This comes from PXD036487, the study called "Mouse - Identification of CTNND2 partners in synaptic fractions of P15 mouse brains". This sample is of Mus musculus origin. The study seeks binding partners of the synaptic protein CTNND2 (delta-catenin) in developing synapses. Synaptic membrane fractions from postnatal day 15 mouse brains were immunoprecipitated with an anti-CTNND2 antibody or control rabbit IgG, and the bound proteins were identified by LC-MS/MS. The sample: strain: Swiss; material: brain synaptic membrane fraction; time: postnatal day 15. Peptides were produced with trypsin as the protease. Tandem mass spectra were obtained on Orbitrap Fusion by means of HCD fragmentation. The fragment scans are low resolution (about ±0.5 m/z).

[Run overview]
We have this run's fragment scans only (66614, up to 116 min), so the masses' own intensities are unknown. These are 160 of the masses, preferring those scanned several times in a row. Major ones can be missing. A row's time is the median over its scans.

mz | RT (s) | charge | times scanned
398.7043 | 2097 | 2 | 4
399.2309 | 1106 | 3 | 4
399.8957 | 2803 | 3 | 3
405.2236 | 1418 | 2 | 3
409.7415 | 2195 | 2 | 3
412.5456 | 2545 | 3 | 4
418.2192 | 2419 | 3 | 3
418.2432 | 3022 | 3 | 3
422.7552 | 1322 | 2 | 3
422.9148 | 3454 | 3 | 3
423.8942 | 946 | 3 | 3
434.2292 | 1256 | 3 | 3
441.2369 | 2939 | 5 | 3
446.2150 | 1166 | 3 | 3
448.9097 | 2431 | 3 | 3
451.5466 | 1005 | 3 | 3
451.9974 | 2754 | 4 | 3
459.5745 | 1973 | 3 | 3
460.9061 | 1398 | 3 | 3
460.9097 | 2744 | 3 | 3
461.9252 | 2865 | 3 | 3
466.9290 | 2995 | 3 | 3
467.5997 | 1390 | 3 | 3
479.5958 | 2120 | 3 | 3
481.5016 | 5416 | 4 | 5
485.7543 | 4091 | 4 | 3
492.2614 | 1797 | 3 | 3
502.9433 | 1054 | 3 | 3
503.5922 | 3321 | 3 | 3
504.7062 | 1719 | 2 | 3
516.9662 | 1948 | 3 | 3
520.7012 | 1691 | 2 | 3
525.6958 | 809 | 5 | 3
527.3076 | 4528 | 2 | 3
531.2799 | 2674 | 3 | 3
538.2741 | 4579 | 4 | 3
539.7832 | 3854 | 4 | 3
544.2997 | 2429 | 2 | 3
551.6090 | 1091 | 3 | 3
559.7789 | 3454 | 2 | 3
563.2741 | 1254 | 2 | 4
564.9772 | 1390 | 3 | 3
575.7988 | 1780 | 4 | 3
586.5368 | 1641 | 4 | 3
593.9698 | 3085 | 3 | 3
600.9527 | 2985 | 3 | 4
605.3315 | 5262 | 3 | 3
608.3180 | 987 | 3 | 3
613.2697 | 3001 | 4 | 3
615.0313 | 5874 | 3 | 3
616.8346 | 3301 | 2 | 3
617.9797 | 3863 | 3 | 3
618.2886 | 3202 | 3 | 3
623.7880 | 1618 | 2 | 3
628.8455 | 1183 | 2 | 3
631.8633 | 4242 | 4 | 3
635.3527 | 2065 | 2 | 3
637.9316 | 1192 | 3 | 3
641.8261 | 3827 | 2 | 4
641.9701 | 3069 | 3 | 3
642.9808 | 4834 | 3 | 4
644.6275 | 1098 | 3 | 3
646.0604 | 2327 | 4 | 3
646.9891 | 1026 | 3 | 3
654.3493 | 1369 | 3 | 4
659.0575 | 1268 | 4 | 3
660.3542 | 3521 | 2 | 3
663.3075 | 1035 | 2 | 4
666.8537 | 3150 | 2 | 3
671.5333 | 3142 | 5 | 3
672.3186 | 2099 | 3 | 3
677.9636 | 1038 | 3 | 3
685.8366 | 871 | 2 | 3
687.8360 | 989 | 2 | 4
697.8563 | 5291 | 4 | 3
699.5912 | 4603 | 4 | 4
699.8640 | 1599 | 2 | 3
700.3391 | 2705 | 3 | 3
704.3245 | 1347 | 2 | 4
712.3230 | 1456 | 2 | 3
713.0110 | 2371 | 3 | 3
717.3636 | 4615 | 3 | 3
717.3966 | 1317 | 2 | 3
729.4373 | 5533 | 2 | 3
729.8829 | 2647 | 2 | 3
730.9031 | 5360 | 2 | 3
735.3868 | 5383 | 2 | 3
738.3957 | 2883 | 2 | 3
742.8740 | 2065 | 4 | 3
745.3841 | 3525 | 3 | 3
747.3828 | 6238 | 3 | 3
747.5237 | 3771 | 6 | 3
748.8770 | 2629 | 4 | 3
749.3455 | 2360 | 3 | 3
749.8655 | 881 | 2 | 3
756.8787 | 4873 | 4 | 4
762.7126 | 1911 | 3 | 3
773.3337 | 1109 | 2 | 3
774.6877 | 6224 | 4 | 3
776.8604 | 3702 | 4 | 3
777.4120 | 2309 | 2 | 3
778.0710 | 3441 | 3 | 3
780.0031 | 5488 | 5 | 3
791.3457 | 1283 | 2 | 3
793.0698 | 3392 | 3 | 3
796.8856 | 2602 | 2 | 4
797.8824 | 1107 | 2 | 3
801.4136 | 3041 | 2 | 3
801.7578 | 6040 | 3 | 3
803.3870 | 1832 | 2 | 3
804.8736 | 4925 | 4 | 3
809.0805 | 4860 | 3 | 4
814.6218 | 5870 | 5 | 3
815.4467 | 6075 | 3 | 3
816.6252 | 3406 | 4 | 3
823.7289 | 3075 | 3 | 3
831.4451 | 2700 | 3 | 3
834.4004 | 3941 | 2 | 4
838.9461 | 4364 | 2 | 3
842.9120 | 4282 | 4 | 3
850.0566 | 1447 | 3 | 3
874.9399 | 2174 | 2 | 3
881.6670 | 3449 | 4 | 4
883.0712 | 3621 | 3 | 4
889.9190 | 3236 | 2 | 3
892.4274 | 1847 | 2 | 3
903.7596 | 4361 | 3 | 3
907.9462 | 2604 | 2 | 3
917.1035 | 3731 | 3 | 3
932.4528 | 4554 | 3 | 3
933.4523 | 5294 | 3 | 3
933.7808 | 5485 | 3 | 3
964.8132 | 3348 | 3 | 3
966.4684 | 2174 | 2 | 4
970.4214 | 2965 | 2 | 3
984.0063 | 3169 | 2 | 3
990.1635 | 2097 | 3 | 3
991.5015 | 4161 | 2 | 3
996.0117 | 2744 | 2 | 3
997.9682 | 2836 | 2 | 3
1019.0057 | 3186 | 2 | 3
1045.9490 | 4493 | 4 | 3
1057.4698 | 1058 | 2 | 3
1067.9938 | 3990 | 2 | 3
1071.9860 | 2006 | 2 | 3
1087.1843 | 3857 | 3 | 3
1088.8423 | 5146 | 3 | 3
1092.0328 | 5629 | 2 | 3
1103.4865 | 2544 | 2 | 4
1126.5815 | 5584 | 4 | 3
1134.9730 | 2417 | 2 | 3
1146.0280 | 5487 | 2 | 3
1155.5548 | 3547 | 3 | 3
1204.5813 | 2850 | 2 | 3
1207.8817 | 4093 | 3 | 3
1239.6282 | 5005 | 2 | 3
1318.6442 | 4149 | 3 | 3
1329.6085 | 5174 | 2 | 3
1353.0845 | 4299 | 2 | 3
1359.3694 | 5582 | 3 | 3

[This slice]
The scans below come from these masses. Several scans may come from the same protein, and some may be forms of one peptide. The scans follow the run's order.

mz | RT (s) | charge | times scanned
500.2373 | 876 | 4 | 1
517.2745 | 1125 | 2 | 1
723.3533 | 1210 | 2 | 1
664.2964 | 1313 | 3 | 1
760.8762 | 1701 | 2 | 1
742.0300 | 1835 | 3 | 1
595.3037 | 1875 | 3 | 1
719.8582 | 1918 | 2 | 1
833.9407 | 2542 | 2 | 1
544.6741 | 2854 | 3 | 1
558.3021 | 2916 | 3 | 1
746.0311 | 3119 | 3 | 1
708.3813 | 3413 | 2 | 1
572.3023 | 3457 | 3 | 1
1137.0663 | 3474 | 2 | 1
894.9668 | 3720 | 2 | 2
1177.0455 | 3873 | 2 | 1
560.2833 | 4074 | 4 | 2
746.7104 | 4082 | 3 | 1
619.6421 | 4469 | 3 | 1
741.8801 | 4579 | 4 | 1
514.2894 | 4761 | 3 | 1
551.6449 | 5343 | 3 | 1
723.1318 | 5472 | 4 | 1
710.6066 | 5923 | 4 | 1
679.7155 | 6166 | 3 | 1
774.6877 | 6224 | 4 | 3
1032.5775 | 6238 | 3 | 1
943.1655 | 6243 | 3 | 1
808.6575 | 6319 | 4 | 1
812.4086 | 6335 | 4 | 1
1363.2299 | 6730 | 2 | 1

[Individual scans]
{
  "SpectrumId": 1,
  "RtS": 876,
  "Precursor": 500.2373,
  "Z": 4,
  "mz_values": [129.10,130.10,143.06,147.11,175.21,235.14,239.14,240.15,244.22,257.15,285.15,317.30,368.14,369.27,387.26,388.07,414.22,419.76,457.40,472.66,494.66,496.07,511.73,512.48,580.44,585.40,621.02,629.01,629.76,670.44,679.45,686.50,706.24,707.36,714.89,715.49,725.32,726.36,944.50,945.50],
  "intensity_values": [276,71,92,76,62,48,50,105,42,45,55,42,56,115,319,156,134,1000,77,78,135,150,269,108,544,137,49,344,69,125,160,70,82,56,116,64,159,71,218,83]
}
Fragment matches:
129.10 → b2^2
175.21 → y1
239.14 → b2-18
240.15 → b2-17
257.15 → b2
317.30 → y3
368.14 → b3-18
369.27 → b3-17
387.26 → y10^3
419.76 → y11^3
496.07 → precursor-18^4
511.73 → y9^2
580.44 → y10^2
629.01 → y11^2
686.50 → y12^2
725.32 → b6-17
726.36 → b6-17 isotope
Hits: {"QQELKDPHCRDEMAAAR": "99%"}

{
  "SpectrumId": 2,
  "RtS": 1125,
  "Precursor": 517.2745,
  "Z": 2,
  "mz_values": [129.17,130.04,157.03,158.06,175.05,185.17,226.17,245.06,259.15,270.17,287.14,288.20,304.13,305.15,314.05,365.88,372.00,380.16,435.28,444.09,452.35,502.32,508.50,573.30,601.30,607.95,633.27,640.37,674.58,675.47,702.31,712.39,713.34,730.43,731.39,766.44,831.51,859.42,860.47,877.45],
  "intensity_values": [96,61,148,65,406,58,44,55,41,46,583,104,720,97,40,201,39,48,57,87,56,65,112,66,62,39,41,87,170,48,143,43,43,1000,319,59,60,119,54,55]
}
Fragment matches:
157.03 → y1-18
175.05 → y1
287.14 → b2-17
304.13 → y2 or b2
365.88 → y6^2 or b6^2
444.09 → y7^2
508.50 → precursor-18^2
573.30 → a5
601.30 → b5
633.27 → y5
702.31 → a6
730.43 → y6
731.39 → y6 isotope
859.42 → b7
860.47 → b7 isotope
Hits: {"FRPSLEER": "99%"}

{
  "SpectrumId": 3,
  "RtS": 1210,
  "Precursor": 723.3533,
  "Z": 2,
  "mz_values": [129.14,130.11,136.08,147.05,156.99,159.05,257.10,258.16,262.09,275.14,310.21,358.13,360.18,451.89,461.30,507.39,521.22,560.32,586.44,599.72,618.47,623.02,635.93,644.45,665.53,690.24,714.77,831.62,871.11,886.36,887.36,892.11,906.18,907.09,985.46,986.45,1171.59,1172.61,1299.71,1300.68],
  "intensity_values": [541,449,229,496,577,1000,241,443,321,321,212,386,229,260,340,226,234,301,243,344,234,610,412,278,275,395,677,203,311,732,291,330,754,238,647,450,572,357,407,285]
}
Fragment matches:
129.14 → y1-18
147.05 → y1
257.10 → y2-18
258.16 → y2-17
275.14 → y2
461.30 → y3
560.32 → y4
586.44 → b10^2
644.45 → y10^2
886.36 → b8
887.36 → b8 isotope
985.46 → b9
986.45 → b9 isotope
1171.59 → b10
1172.61 → b10 isotope
1299.71 → b11
1300.68 → b11 isotope
Hits: {"SAPERTEDVWQK": "90%"}

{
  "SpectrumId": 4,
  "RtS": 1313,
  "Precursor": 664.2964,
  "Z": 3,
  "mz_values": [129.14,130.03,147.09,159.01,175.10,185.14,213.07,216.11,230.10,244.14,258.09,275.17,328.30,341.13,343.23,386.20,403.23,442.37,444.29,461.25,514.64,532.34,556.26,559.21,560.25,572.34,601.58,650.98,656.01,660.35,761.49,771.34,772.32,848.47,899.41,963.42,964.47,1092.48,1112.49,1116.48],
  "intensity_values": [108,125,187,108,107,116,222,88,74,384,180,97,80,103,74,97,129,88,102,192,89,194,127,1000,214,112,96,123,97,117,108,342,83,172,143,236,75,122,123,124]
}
Fragment matches:
129.14 → a1 or y1-18
130.03 → y1-17
147.09 → y1
159.01 → W immonium
258.09 → a2 or y2-17
275.17 → y2
343.23 → b3
386.20 → b7^2
444.29 → b4
461.25 → y3
514.64 → b9^2
532.34 → y4
559.21 → b5
560.25 → b5 isotope
572.34 → b10^2
660.35 → y5
761.49 → y6
771.34 → b7
772.32 → b7 isotope
848.47 → y7
899.41 → b8
963.42 → y8
964.47 → y8 isotope
1092.48 → y9
Hits: {"REGTDPDQEDSTQAWQK": "99%"}

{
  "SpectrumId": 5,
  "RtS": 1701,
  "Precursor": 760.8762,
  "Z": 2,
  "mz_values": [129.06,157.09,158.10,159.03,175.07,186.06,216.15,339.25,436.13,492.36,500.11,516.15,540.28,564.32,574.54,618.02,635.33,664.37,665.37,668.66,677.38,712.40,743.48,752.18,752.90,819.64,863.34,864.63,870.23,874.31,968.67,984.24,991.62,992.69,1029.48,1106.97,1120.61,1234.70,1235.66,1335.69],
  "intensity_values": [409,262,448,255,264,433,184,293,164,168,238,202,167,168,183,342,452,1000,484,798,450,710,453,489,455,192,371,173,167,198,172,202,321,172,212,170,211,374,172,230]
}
Fragment matches:
129.06 → y1-18
158.10 → a2
186.06 → b2
564.32 → y4
618.02 → y10^2
635.33 → y5
668.66 → y11^2
752.18 → precursor-18^2
863.34 → y7
991.62 → y8
992.69 → y8 isotope
1120.61 → y9
1234.70 → y10
1235.66 → y10 isotope
1335.69 → y11
Hits: {"NATNEQDLANRFK": "99%"}

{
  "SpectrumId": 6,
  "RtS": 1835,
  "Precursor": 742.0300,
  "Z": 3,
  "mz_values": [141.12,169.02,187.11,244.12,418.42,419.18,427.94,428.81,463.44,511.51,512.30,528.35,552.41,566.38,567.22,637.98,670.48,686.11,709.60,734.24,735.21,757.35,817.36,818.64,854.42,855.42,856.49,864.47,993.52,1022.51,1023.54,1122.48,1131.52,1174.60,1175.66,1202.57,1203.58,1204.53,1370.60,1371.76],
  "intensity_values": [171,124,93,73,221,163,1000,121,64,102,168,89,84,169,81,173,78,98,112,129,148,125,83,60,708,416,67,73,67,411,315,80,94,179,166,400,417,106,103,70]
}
Fragment matches:
427.94 → y8^2
463.44 → y9^2
528.35 → y4
566.38 → b11^2
670.48 → b6-18
686.11 → b14^2
734.24 → b15^2
757.35 → y7
817.36 → b7
854.42 → y8
855.42 → y8 isotope
1022.51 → y10
1023.54 → y10 isotope
1131.52 → b11
1202.57 → b12
1370.60 → b14
1371.76 → b14 isotope
Hits: {"MGTERLEAGEGAPAPGTAQQPR": "90%"}

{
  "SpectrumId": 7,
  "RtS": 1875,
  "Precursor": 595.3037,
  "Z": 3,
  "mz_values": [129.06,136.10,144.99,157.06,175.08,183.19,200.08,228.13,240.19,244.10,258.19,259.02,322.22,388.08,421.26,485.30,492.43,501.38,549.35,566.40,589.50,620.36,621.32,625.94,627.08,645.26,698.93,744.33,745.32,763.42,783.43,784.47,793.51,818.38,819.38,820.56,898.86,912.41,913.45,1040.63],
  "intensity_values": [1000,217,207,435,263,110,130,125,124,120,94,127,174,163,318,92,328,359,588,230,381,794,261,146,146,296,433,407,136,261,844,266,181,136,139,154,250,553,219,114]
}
Fragment matches:
136.10 → Y immonium
144.99 → b2
157.06 → y1-18
175.08 → y1
259.02 → b3
322.22 → y2
388.08 → b4
421.26 → y3
492.43 → b9-18^2
501.38 → b9^2
549.35 → y4
566.40 → y14^3
589.50 → precursor-18^3
620.36 → y5
621.32 → y5 isotope
625.94 → y10-18^2
645.26 → b6
698.93 → y11^2
744.33 → b7
745.32 → b7 isotope
763.42 → y12^2
783.43 → y6
784.47 → y6 isotope
820.56 → y13^2
912.41 → y7
913.45 → y7 isotope
1040.63 → y8
Hits: {"SGNEKEVKEYAQVFR": "99%"}

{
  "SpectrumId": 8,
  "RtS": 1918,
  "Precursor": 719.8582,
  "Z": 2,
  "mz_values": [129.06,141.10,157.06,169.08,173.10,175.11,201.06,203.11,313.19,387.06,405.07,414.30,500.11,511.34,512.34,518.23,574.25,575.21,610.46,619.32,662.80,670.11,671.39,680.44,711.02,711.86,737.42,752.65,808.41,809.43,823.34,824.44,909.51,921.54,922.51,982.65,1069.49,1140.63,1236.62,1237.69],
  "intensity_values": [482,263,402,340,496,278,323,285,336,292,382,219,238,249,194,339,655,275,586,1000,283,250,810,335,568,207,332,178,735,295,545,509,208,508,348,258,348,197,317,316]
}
Fragment matches:
129.06 → y1-18
175.11 → a2
203.11 → b2
387.06 → b4-18
405.07 → b4
500.11 → b5-18
518.23 → b5
574.25 → y5
575.21 → y5 isotope
619.32 → y11^2
711.02 → precursor-18^2
737.42 → y6
808.41 → y7
809.43 → y7 isotope
921.54 → y8
922.51 → y8 isotope
1236.62 → y11
Hits: {"SDSDLIAYPSKDK": "95%"}

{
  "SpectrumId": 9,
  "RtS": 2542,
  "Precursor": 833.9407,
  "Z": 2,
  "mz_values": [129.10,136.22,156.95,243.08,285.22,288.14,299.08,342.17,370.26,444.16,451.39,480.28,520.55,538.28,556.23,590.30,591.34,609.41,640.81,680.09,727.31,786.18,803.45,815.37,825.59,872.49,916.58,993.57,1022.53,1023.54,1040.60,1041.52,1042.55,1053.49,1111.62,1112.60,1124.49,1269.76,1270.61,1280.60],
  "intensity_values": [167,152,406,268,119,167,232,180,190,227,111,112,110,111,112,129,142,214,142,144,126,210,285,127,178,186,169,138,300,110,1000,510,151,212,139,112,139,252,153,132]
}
Fragment matches:
129.10 → y1-18
156.95 → a2
299.08 → b4
370.26 → a5
538.28 → b7-18
556.23 → b7
590.30 → y6
609.41 → b8-18
815.37 → y9
872.49 → y10
1022.53 → y12-18
1023.54 → y12-18 isotope
1040.60 → y12
1041.52 → y12 isotope
1111.62 → y13
1112.60 → y13 isotope
1269.76 → y15
1270.61 → y15 isotope
Hits: {"ALGGVGTAPAGGPASAVDAK": "90%"}

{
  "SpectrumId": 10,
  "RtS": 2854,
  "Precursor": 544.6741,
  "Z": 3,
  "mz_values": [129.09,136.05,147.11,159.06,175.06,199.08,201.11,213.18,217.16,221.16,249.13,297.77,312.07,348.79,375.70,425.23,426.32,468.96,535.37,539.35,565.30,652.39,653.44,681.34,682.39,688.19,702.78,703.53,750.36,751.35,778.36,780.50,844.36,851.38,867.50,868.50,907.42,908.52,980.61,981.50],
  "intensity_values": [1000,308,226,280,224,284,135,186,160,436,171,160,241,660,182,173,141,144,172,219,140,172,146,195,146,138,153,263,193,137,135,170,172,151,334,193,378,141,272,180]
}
Fragment matches:
129.09 → y1-18
136.05 → Y immonium
147.11 → y1
297.77 → y5^2
425.23 → y8-18^2
468.96 → y13^3
539.35 → b5
652.39 → b6
681.34 → y6
702.78 → y13^2
780.50 → y7
867.50 → y8
868.50 → y8 isotope
980.61 → y9
981.50 → y9 isotope
Hits: {"KVPTIILSVSYKGVK": "99%"}

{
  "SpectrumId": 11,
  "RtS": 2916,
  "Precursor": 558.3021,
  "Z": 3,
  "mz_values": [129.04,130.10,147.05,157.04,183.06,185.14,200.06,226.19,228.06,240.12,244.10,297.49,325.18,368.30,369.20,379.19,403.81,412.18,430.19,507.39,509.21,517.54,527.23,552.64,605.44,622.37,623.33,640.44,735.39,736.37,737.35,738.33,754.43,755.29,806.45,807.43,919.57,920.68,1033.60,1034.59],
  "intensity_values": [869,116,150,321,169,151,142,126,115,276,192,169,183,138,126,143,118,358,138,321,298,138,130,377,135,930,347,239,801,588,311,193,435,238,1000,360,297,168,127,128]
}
Fragment matches:
147.05 → y1
240.12 → b2-18
368.30 → y6^2
379.19 → y3
403.81 → y7^2
412.18 → b4-18
430.19 → b4
507.39 → y4
517.54 → y9^2 or b10-18^2
527.23 → b5
552.64 → precursor-18^3
622.37 → y5
623.33 → y5 isotope
640.44 → b6
735.39 → y6
754.43 → b7
755.29 → b7 isotope
806.45 → y7
807.43 → y7 isotope
919.57 → y8
920.68 → y8 isotope
1033.60 → y9
1034.59 → b10-17
Hits: {"EKGDPLNIAIDKMTK": "99%"}

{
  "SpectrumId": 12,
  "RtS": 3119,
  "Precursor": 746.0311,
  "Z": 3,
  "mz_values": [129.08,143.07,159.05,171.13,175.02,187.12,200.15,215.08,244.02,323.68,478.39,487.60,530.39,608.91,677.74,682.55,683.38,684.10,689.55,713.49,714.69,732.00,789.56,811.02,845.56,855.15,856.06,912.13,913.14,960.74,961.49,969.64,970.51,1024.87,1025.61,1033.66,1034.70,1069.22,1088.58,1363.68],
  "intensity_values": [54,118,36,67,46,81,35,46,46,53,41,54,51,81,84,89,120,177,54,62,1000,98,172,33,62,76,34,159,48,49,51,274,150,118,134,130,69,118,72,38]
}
Fragment matches:
143.07 → a2
159.05 → W immonium
171.13 → b2
175.02 → y1
530.39 → y4
608.91 → y9^2
682.55 → y10^2
689.55 → y16^3
732.00 → y11^2
789.56 → b13^2 or y12^2
845.56 → y6
855.15 → y13^2
912.13 → y14^2
969.64 → y15^2
1024.87 → y16-18^2 or y16-17^2
1033.66 → y16^2
1069.22 → y17^2
1088.58 → y8
1363.68 → y10
Hits: {"VAQDNMDVFKDQWEKQVR": "99%"}

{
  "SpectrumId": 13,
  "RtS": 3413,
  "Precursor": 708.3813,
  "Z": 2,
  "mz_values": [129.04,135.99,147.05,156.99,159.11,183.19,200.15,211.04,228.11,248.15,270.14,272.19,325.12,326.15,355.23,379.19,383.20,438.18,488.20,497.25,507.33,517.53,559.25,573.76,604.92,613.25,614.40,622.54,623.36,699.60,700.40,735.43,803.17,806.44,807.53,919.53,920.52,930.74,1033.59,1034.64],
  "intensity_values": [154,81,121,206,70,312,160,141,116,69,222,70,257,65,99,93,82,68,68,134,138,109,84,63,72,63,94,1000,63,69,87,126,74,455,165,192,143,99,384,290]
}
Compared with scan 11, the neutral mass is about 257.14 Da lighter. Recurring here: that scan's y1, y3, y4, y6, y7, y8 and y9. Moved by the same mass: that scan's b5 to 270.14 (b3 here), b6 to 383.20 (b4 here), b7 to 497.25 (b5 here).
Fragment matches:
129.04 → y1-18
147.05 → y1
248.15 → y2
270.14 → b3
355.23 → a4
379.19 → y3
383.20 → b4
497.25 → b5
507.33 → y4
517.53 → y9^2
573.76 → y10^2
622.54 → y11^2
699.60 → precursor-18^2
735.43 → y6
806.44 → y7
807.53 → y7 isotope
919.53 → y8
920.52 → y8 isotope
1033.59 → y9
1034.64 → y9 isotope
Hits: {"GDPLNIAIDKMTK": "99%"}

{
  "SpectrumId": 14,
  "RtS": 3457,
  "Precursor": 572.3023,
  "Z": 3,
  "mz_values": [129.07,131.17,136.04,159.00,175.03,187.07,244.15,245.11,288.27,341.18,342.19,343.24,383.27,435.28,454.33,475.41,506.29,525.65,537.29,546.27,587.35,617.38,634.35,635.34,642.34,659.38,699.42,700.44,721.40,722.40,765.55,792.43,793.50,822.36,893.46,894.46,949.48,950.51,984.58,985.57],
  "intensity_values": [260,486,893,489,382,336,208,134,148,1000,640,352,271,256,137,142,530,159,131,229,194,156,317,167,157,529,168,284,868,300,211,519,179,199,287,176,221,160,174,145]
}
Fragment matches:
136.04 → Y immonium
175.03 → y1
288.27 → y2
435.28 → y3
506.29 → y4
546.27 → b5
617.38 → y5-17
634.35 → y5
635.34 → y5 isotope
659.38 → b6
721.40 → y6
722.40 → y6 isotope
792.43 → y7
793.50 → y7 isotope
822.36 → b7
893.46 → y8
894.46 → y8 isotope
Hits: {"KNATMLYTASQAFLR": "99%"}

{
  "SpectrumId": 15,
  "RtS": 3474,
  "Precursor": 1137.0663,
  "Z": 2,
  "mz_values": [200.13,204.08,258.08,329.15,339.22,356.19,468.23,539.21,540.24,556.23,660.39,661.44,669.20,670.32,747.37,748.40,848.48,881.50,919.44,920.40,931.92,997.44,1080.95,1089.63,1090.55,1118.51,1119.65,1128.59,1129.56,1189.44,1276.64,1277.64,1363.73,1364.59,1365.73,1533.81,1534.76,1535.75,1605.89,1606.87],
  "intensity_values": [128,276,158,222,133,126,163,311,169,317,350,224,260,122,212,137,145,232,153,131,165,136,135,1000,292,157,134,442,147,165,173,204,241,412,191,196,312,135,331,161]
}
Fragment matches:
200.13 → a2 or y2-18
329.15 → y3-18
339.22 → b3-17
356.19 → b3
468.23 → b4-17
539.21 → b5-17
556.23 → b5
660.39 → y6
669.20 → b6
670.32 → b6 isotope
747.37 → y7
848.48 → y8
919.44 → y9
997.44 → b10
1118.51 → y11
1119.65 → y11 isotope
1189.44 → y12
1276.64 → y13
1363.73 → y14
1533.81 → y16
Hits: {"QVQEAIAGISSAAQATSPTDEAK": "99%"}

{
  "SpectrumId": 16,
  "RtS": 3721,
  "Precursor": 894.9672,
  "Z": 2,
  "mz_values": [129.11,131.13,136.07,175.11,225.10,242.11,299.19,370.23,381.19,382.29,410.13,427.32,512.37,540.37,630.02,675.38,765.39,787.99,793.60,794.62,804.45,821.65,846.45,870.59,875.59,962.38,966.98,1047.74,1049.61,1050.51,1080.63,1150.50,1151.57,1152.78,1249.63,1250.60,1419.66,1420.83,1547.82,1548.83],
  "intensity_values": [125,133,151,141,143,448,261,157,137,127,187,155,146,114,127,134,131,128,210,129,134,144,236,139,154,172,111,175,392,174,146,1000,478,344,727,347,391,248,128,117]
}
Fragment matches:
175.11 → y1
225.10 → b2-17
242.11 → b2
370.23 → b3
410.13 → b4-17
427.32 → b4
512.37 → a5
540.37 → b5
675.38 → y5
765.39 → y14-18^2
804.45 → y6
875.59 → y7
962.38 → y8
1049.61 → y9
1050.51 → y9 isotope
1150.50 → y10
1151.57 → y10 isotope
1249.63 → y11
1250.60 → y11 isotope
1419.66 → y13
1420.83 → y13 isotope
1547.82 → y14
1548.83 → y14 isotope
Hits: {"LQQGLVTSSAEQMLQR": "99%"}

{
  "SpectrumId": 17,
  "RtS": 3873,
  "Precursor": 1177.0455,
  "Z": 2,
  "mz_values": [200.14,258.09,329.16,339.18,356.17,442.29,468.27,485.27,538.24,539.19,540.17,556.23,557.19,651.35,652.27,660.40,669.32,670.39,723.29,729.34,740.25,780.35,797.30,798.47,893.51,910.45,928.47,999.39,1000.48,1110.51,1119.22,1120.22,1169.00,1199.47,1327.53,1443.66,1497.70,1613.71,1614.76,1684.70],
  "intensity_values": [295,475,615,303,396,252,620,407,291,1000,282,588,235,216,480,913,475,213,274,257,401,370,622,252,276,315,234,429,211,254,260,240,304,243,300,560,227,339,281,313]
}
Relative to scan 15, this peptide measures about 79.96 Da heavier. Recurring here: that scan's b3, b5, b6 and y6. Shifted by that mass: scan 15's y8 to 928.47, y9 to 999.39, y14 to 1443.66, y16 to 1613.71.
Fragment matches:
200.14 → a2 or y2-18
329.16 → y3-18
339.18 → b3-17
356.17 → b3
468.27 → b4-17
485.27 → b4
538.24 → b5-18
539.19 → b5-17
540.17 → b5-17 isotope
556.23 → b5
557.19 → b5 isotope
651.35 → b6-18
652.27 → b6-17
660.40 → y6
669.32 → b6
670.39 → b6 isotope
723.29 → b7-17
729.34 → y7-98
740.25 → b7
780.35 → b8-17
797.30 → b8
798.47 → b8 isotope
893.51 → b9-17
910.45 → b9
928.47 → y8
999.39 → y9
1000.48 → y9 isotope
1169.00 → precursor-17^2
1443.66 → y14
1613.71 → y16
1614.76 → y16 isotope
1684.70 → y17
Hits: {"QVQEAIAGISSAAQATS[+79.9663]PTDEAK": "95%"}

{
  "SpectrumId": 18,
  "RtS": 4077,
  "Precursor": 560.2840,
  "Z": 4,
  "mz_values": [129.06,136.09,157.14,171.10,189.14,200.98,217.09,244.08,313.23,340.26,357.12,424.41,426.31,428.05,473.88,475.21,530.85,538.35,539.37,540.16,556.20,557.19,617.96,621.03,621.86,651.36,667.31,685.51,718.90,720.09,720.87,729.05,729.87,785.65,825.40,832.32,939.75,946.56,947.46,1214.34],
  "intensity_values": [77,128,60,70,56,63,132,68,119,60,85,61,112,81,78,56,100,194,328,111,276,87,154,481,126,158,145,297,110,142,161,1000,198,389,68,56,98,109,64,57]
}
Fragment matches:
129.06 → y1-18
136.09 → Y immonium
157.14 → b3^2
313.23 → b3
424.41 → b4-17
473.88 → y8^2
538.35 → b5-18
539.37 → y9^2
621.03 → y10^2
651.36 → b6-18
685.51 → y11^2
720.09 → y12-18^2
729.05 → y12^2
785.65 → y13^2
832.32 → y7
946.56 → y8
947.46 → y8 isotope
Hits: {"QALQDLLSEYMNNTGRKEK": "99%"}

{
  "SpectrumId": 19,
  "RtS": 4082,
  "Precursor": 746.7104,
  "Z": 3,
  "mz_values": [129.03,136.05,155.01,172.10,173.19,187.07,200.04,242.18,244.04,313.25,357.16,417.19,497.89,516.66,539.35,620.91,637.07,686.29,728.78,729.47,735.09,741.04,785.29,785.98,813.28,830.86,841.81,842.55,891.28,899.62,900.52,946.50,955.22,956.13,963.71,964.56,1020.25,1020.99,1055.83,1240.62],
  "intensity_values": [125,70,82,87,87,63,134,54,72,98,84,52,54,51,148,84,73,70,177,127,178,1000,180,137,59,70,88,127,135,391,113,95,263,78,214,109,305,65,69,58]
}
Same neutral mass as scan 18, at another charge and at about the same time. Shared peaks include that scan's b3, y8, y9^2, y10^2, y12^2 and y13^2.
Fragment matches:
129.03 → y1-18
136.05 → Y immonium
172.10 → a2
200.04 → b2
313.25 → b3
539.35 → y9^2
620.91 → y10^2
728.78 → y12^2
741.04 → precursor-18^3
785.29 → y13^2
830.86 → b15-18^2
841.81 → y14^2
899.62 → y15^2
946.50 → y8
963.71 → y16^2
1020.25 → y17^2
1055.83 → y18^2
1240.62 → y10
Hits: {"QALQDLLSEYMNNTGRKEK": "99%"}

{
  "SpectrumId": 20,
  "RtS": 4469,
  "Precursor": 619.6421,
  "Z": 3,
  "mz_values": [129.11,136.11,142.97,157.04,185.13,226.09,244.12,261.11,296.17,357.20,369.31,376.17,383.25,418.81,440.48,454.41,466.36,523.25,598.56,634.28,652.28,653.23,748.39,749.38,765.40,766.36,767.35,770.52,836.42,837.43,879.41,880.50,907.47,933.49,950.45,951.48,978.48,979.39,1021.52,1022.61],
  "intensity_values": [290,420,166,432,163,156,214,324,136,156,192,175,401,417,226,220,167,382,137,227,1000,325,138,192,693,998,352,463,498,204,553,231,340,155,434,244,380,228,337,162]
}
Fragment matches:
129.11 → y1-18
244.12 → y2-17
261.11 → y2
296.17 → b3
376.17 → y3
383.25 → b8^2
418.81 → b9^2
440.48 → y7^2
454.41 → b10^2
466.36 → b5
523.25 → y4 or b6
634.28 → b7-18 or y5-18
652.28 → y5 or b7
748.39 → y6-18 or b8-17
749.38 → y6-17
765.40 → b8
766.36 → y6
767.35 → y6 isotope
836.42 → b9
837.43 → b9 isotope
879.41 → y7
880.50 → y7 isotope
907.47 → b10
933.49 → y8-17
950.45 → y8
951.48 → y8 isotope
978.48 → b11
979.39 → b11 isotope
1021.52 → y9
1022.61 → y9 isotope
Hits: {"GHTGIGELAAALNEFDNK": "99%"}

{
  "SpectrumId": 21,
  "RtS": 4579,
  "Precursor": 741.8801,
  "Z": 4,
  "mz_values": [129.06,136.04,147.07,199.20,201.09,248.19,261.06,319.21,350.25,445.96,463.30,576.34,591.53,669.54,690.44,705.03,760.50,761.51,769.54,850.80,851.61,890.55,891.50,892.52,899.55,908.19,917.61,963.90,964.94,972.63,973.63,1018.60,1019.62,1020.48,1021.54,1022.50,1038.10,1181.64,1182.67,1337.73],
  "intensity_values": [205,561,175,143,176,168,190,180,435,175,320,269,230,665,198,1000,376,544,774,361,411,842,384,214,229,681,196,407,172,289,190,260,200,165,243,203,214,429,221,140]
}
Fragment matches:
129.06 → y1-18
136.04 → Y immonium
147.07 → y1
248.19 → y2
319.21 → y3
350.25 → b3
445.96 → b8^2
463.30 → b4
576.34 → b5
591.53 → y10^2
669.54 → y12^2
690.44 → b6
705.03 → y13^2
760.50 → y14-18^2
761.51 → b7
769.54 → y14^2
850.80 → y15^2
890.55 → b8
891.50 → b8 isotope
908.19 → y16^2
917.61 → y8
972.63 → y17^2
1018.60 → y9
1019.62 → y9 isotope
1021.54 → b9
1038.10 → y18^2
1181.64 → y10
1182.67 → y10 isotope
1337.73 → y12
Hits: {"VIHIINAEMENYEAGVYTEKVLEATK": "99%"}

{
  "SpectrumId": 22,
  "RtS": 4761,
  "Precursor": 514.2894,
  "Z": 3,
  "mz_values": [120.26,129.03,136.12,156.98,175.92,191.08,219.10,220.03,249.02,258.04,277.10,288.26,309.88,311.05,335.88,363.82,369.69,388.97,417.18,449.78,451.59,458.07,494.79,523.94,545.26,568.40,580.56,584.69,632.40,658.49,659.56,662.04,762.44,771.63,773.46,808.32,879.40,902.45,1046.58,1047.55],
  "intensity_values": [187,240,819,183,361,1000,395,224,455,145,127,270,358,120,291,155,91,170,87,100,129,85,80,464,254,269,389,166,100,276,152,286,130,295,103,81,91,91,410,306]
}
Fragment matches:
136.12 → Y immonium
191.08 → a2
219.10 → b2
258.04 → y6^3
288.26 → y2
417.18 → y3
523.94 → y9^2
545.26 → y4
580.56 → y10^2
658.49 → y5
659.56 → y5 isotope
662.04 → y11^2
771.63 → y6
902.45 → y7
1046.58 → y9
1047.55 → y9 isotope
Hits: {"AFYLGSMLIKELR": "99%"}

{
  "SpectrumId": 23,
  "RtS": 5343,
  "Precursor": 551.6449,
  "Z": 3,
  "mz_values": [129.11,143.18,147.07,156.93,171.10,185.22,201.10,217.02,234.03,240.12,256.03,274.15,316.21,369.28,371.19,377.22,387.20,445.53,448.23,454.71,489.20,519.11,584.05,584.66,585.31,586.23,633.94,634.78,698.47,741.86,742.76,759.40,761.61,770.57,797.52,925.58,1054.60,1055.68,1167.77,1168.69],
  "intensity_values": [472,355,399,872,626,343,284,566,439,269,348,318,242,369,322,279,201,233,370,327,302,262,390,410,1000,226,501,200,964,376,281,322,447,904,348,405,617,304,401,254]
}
Fragment matches:
129.11 → y1-18
143.18 → a2
147.07 → y1
171.10 → b2
234.03 → y2
240.12 → b3-18
387.20 → b4
448.23 → y4
519.11 → y9-18^2 or y9-17^2
584.66 → y10^2
585.31 → y5
586.23 → y5 isotope
633.94 → y11^2
698.47 → y6 or y12^2
741.86 → y13^2
770.57 → y14^2
797.52 → y7
925.58 → y8
1054.60 → y9
1055.68 → y9 isotope
1167.77 → y10
1168.69 → y10 isotope
Hits: {"LGSEVLEQVLHTLSK": "99%"}

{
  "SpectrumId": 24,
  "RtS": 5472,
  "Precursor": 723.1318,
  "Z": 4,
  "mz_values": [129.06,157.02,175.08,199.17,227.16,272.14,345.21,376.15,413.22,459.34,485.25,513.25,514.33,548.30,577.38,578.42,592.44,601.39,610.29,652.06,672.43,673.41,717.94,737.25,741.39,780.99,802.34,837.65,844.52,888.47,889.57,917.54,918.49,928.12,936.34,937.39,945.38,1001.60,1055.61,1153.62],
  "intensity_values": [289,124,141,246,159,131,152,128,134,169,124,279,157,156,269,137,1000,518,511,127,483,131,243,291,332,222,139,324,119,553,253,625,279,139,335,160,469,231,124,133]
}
Fragment matches:
157.02 → y1-18
175.08 → y1
227.16 → b2-17
459.34 → y9^2
513.25 → b5
592.44 → y17^3 or b6-18
610.29 → b6
652.06 → y12^2
741.39 → b7
837.65 → y16^2
888.47 → b8
889.57 → b8 isotope
917.54 → y9
945.38 → y18^2
1001.60 → b9 or y19^2
Hits: {"KDGLVPMFINTNSGLFTHPGVFTLGAR": "99%"}

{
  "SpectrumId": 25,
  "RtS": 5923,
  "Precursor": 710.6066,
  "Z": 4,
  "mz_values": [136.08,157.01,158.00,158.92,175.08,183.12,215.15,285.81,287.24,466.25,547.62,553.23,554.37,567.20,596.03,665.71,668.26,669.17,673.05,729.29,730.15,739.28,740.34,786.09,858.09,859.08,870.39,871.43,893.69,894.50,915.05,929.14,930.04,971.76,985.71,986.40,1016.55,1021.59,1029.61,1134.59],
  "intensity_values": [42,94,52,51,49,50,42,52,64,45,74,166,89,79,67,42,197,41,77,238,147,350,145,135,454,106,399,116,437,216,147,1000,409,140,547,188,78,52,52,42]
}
Fragment matches:
157.01 → y1-18
175.08 → y1
287.24 → b2-17
466.25 → y4
553.23 → y5
668.26 → y6
669.17 → y6 isotope
673.05 → b11^2
729.29 → b12^2
739.28 → y7
740.34 → y7 isotope
786.09 → b13^2
858.09 → b15^2
870.39 → y8
871.43 → y8 isotope
893.69 → b16^2
929.14 → b17^2
985.71 → b18^2
Hits: {"FRPSLEERLESIISGAALMADSSCTR": "99%"}

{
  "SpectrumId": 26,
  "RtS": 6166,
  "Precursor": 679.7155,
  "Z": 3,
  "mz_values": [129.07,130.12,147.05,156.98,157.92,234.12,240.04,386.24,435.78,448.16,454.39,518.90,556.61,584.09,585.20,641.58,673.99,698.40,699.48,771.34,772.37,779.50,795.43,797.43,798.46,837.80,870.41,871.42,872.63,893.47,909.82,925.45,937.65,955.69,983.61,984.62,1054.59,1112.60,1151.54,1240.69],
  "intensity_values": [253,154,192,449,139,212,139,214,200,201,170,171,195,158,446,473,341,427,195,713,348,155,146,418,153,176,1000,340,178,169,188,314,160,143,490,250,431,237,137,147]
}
Relative to scan 23, the neutral mass is about 384.21 Da heavier. Recurring here: that scan's y1, y2, y4, y5, y7, y8 and y9. Shifted by that mass: scan 23's b4 to 771.34 (b7 here).
Fragment matches:
129.07 → y1-18
147.05 → y1
234.12 → y2
386.24 → b7^2
435.78 → b8^2
448.16 → y4
518.90 → y9-18^2
556.61 → b10^2
584.09 → y10^2
585.20 → y5
641.58 → y17^3
673.99 → precursor-18^3
698.40 → y6
699.48 → y6 isotope
771.34 → b7
772.37 → b7 isotope
779.50 → y7-18
795.43 → b14^2
797.43 → y7
798.46 → y7 isotope
870.41 → b8
871.42 → b8 isotope
893.47 → b16-18^2
925.45 → y8
983.61 → b9
984.62 → b9 isotope
1054.59 → y9
1112.60 → b10
1240.69 → b11
Hits: {"DLRLGSEVLEQVLHTLSK": "99%"}

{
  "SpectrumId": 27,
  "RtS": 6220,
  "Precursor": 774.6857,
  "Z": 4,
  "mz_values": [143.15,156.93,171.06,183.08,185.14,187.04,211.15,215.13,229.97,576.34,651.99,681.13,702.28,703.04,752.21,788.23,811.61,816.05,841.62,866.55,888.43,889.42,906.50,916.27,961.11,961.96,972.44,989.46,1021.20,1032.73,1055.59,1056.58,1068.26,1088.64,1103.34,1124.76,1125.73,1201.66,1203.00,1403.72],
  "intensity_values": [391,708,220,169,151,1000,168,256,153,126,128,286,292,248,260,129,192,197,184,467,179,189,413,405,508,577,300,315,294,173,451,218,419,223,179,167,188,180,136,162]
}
Fragment matches:
187.04 → a2
215.13 → b2
651.99 → y13^2
681.13 → y20^3
702.28 → y14^2
752.21 → y15^2
816.05 → y16^2
866.55 → y17^2
916.27 → y18^2
961.11 → y27^3
972.44 → y19^2
989.46 → y10
1021.20 → y20^2
1055.59 → b9
1056.58 → b9 isotope
1088.64 → y11
1201.66 → y12
1403.72 → y14
Hits: {"TLTVERLLEPLVTQVTTLVNTSNKGPSGK": "90%"}

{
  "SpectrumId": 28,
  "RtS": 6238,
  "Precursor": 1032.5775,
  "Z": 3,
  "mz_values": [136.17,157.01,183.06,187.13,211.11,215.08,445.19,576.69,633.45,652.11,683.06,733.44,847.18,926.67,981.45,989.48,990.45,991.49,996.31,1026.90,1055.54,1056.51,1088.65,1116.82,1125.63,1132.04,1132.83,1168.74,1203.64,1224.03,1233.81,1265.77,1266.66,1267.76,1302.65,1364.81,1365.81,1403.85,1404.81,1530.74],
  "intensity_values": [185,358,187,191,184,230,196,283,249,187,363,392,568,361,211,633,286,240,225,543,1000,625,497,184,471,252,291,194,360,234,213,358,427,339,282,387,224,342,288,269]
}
Same neutral mass as scan 27, in a different charge state and at about the same time. The peaks in common include scan 27's b2, b9, y10, y11, y13^2 and y14.
Fragment matches:
187.13 → a2 or y2-17
215.08 → b2
445.19 → y5
576.69 → b10^2
633.45 → b11^2
652.11 → y13^2
683.06 → b12^2
733.44 → b13^2
847.18 → b15^2
926.67 → b8
989.48 → y10
990.45 → y10 isotope
1026.90 → precursor-18^3
1055.54 → b9
1056.51 → b9 isotope
1088.65 → y11
1265.77 → b11
1302.65 → y13
1364.81 → b12
1365.81 → b12 isotope
1403.85 → y14
1404.81 → y14 isotope
Hits: {"TLTVERLLEPLVTQVTTLVNTSNKGPSGK": "90%"}

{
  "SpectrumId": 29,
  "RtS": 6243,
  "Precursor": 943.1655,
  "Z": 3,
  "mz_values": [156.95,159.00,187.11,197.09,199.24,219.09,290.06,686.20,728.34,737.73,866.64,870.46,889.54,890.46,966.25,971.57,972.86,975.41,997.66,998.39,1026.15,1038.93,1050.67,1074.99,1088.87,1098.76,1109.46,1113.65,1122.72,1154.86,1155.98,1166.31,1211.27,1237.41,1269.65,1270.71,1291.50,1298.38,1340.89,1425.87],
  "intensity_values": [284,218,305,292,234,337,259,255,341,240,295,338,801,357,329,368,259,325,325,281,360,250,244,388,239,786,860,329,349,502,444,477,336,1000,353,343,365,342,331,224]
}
Fragment matches:
219.09 → b2
290.06 → b3
686.20 → y6
870.46 → y8
889.54 → y17^2
971.57 → y9
997.66 → y19^2
1050.67 → b10
1098.76 → y21^2
1154.86 → y22^2
1269.65 → y24^2
1340.89 → y26^2 or y13
Hits: {"M[+15.9949]AATQIDSLCPQVINAALTLAARPQSK": "90%"}

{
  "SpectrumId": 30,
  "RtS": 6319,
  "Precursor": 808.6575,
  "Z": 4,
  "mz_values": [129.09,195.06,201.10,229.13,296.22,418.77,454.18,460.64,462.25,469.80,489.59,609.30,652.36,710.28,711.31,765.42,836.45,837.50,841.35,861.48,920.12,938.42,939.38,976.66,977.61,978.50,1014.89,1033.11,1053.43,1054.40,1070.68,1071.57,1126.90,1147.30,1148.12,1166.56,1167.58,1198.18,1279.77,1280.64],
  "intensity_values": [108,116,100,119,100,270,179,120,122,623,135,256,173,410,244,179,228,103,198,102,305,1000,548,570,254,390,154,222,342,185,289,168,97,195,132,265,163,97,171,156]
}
Fragment matches:
195.06 → b2
229.13 → y2-17
296.22 → b3
418.77 → b9^2
454.18 → b10^2
462.25 → y4
469.80 → y8^2
609.30 → y5
652.36 → b7
710.28 → y6
711.31 → y6 isotope
765.42 → b8
836.45 → b9
837.50 → b9 isotope
841.35 → y7
920.12 → b18^2
938.42 → y8
939.38 → y8 isotope
976.66 → b19^2
978.50 → b11
1033.11 → b20^2
1053.43 → y9
1054.40 → y9 isotope
1070.68 → y18^2
1126.90 → y19^2
1147.30 → b22^2
1166.56 → y10
1167.58 → y10 isotope
1198.18 → y21^2
1279.77 → y11
1280.64 → y11 isotope
Hits: {"GHTGIGELAAALNEFDNKIILDPMTFSEAR as its M+1 isotope": "90%"}

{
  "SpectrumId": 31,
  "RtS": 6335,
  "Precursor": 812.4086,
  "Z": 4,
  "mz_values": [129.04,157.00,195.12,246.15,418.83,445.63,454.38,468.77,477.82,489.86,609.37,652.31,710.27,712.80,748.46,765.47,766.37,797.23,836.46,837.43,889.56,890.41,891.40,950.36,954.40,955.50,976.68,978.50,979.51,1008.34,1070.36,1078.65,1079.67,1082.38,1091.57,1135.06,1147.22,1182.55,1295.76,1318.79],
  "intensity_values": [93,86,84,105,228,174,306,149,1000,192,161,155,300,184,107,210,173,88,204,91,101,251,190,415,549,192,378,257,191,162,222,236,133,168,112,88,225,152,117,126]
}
Against scan 20, the neutral mass is about 1389.70 Da heavier. Shared peaks include scan 20's b8, b9, b9^2, b10^2 and b11. Shifted by that mass, divided by the ion's charge: that scan's y7^2 to 1135.06 (y19^2 here).
Fragment matches:
195.12 → b2
246.15 → y2
418.83 → b9^2
454.38 → b10^2
477.82 → y8^2
489.86 → b11^2
609.37 → y5
652.31 → b7
710.27 → y6
765.47 → b8
836.46 → b9
837.43 → b9 isotope
954.40 → y8
955.50 → y8 isotope
976.68 → b19^2
978.50 → b11
979.51 → b11 isotope
1078.65 → y18^2
1091.57 → b12
1135.06 → y19^2
1147.22 → b22^2
1182.55 → y10
1295.76 → y11
Hits: {"GHTGIGELAAALNEFDNKIILDPM[+15.9949]TFSEAR": "90%"}

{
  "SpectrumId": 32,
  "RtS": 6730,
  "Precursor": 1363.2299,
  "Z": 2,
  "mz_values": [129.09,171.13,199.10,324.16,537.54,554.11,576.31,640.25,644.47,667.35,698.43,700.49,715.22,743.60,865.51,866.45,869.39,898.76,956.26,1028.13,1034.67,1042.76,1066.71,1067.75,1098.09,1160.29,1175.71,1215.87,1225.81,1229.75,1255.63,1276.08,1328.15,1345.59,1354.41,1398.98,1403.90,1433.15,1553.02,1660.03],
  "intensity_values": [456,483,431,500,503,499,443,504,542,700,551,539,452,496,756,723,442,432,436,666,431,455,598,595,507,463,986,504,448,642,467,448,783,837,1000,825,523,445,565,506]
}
Fragment matches:
129.09 → y1-18
171.13 → b2
644.47 → y6
667.35 → b6
743.60 → y7
869.39 → b8
1066.71 → y10
1098.09 → b20^2
1345.59 → b12
1354.41 → precursor-18^2
Hits: {"AVMDHISDSFLETNVPLLVLIEAAK": "99%"}

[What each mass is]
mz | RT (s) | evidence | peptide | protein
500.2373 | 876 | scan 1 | QQELKDPHCRDEMAAAR | Ctnna2
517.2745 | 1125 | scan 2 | FRPSLEER | Ctnna2 (or a close relative)
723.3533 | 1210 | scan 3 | SAPERTEDVWQK | Carmil3
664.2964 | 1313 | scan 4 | REGTDPDQEDSTQAWQK | Carmil3
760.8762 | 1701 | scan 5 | NATNEQDLANRFK | Ctnna2
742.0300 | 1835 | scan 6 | MGTERLEAGEGAPAPGTAQQPR | Carmil3
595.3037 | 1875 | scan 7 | SGNEKEVKEYAQVFR | Ctnna2
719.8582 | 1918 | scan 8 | SDSDLIAYPSKDK | Anks1b
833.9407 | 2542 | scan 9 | ALGGVGTAPAGGPASAVDAK | Lmtk3
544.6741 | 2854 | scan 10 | KVPTIILSVSYKGVK | Anks1b
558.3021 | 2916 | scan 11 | EKGDPLNIAIDKMTK | Ctnna2
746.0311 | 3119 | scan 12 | VAQDNMDVFKDQWEKQVR | Ctnna2
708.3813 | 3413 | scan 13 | GDPLNIAIDKMTK | Ctnna2
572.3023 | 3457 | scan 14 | KNATMLYTASQAFLR | Ctnna2
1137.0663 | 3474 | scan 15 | QVQEAIAGISSAAQATSPTDEAK | Ctnna2
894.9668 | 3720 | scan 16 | LQQGLVTSSAEQMLQR | Carmil3
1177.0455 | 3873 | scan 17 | QVQEAIAGISSAAQATS[+79.9663]PTDEAK | Ctnna2
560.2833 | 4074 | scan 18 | QALQDLLSEYMNNTGRKEK | Ctnna2
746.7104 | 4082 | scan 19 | QALQDLLSEYMNNTGRKEK | Ctnna2
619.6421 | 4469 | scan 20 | GHTGIGELAAALNEFDNK | Ctnna2
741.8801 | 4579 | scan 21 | VIHIINAEMENYEAGVYTEKVLEATK | Ctnna2
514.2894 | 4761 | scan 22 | AFYLGSMLIKELR | Anks1b
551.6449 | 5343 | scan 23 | LGSEVLEQVLHTLSK | Carmil3
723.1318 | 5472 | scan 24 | KDGLVPMFINTNSGLFTHPGVFTLGAR | Man1b1
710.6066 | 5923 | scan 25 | FRPSLEERLESIISGAALMADSSCTR | Ctnna2 (or a close relative)
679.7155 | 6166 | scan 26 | DLRLGSEVLEQVLHTLSK | Carmil3
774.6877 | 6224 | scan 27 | TLTVERLLEPLVTQVTTLVNTSNKGPSGK | Ctnna2
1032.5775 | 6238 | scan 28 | TLTVERLLEPLVTQVTTLVNTSNKGPSGK | Ctnna2
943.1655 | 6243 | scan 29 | M[+15.9949]AATQIDSLCPQVINAALTLAARPQSK | Ctnna2
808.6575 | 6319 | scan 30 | GHTGIGELAAALNEFDNKIILDPMTFSEAR as its M+1 isotope | Ctnna2
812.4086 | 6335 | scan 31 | GHTGIGELAAALNEFDNKIILDPM[+15.9949]TFSEAR | Ctnna2
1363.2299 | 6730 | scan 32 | AVMDHISDSFLETNVPLLVLIEAAK | Ctnna2

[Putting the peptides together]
- Scans 1, 2, 5, 7, 11, 12, 13, 14, 15, 17, 18, 19, 20, 21, 25, 27, 28, 29, 30, 31 and 32: 17 peptides of Catenin alpha-2 (Ctnna2, Q61301). These scans cover residues 21-49, 165-177, 194-210, 215-229, 246-324, 340-371, 383-422, 450-494 and 550-575 of its 953 residues. 2 of the peptides could also come from a close relative.
- Scans 3, 4, 6, 16, 23 and 26: 6 peptides of Capping protein, Arp2/3 and myosin-I linker protein 3 (Carmil3, Q3UFQ8). These scans cover residues 224-241, 643-654, 676-691, 1131-1152 and 1174-1190 of its 1375 residues.
- Scans 8, 10 and 22: 3 peptides of Ankyrin repeat and sterile alpha motif domain-containing protein 1B (Anks1b, Q8BIZ1). These scans cover residues 738-750, 1063-1075 and 1100-1114 of its 1259 residues.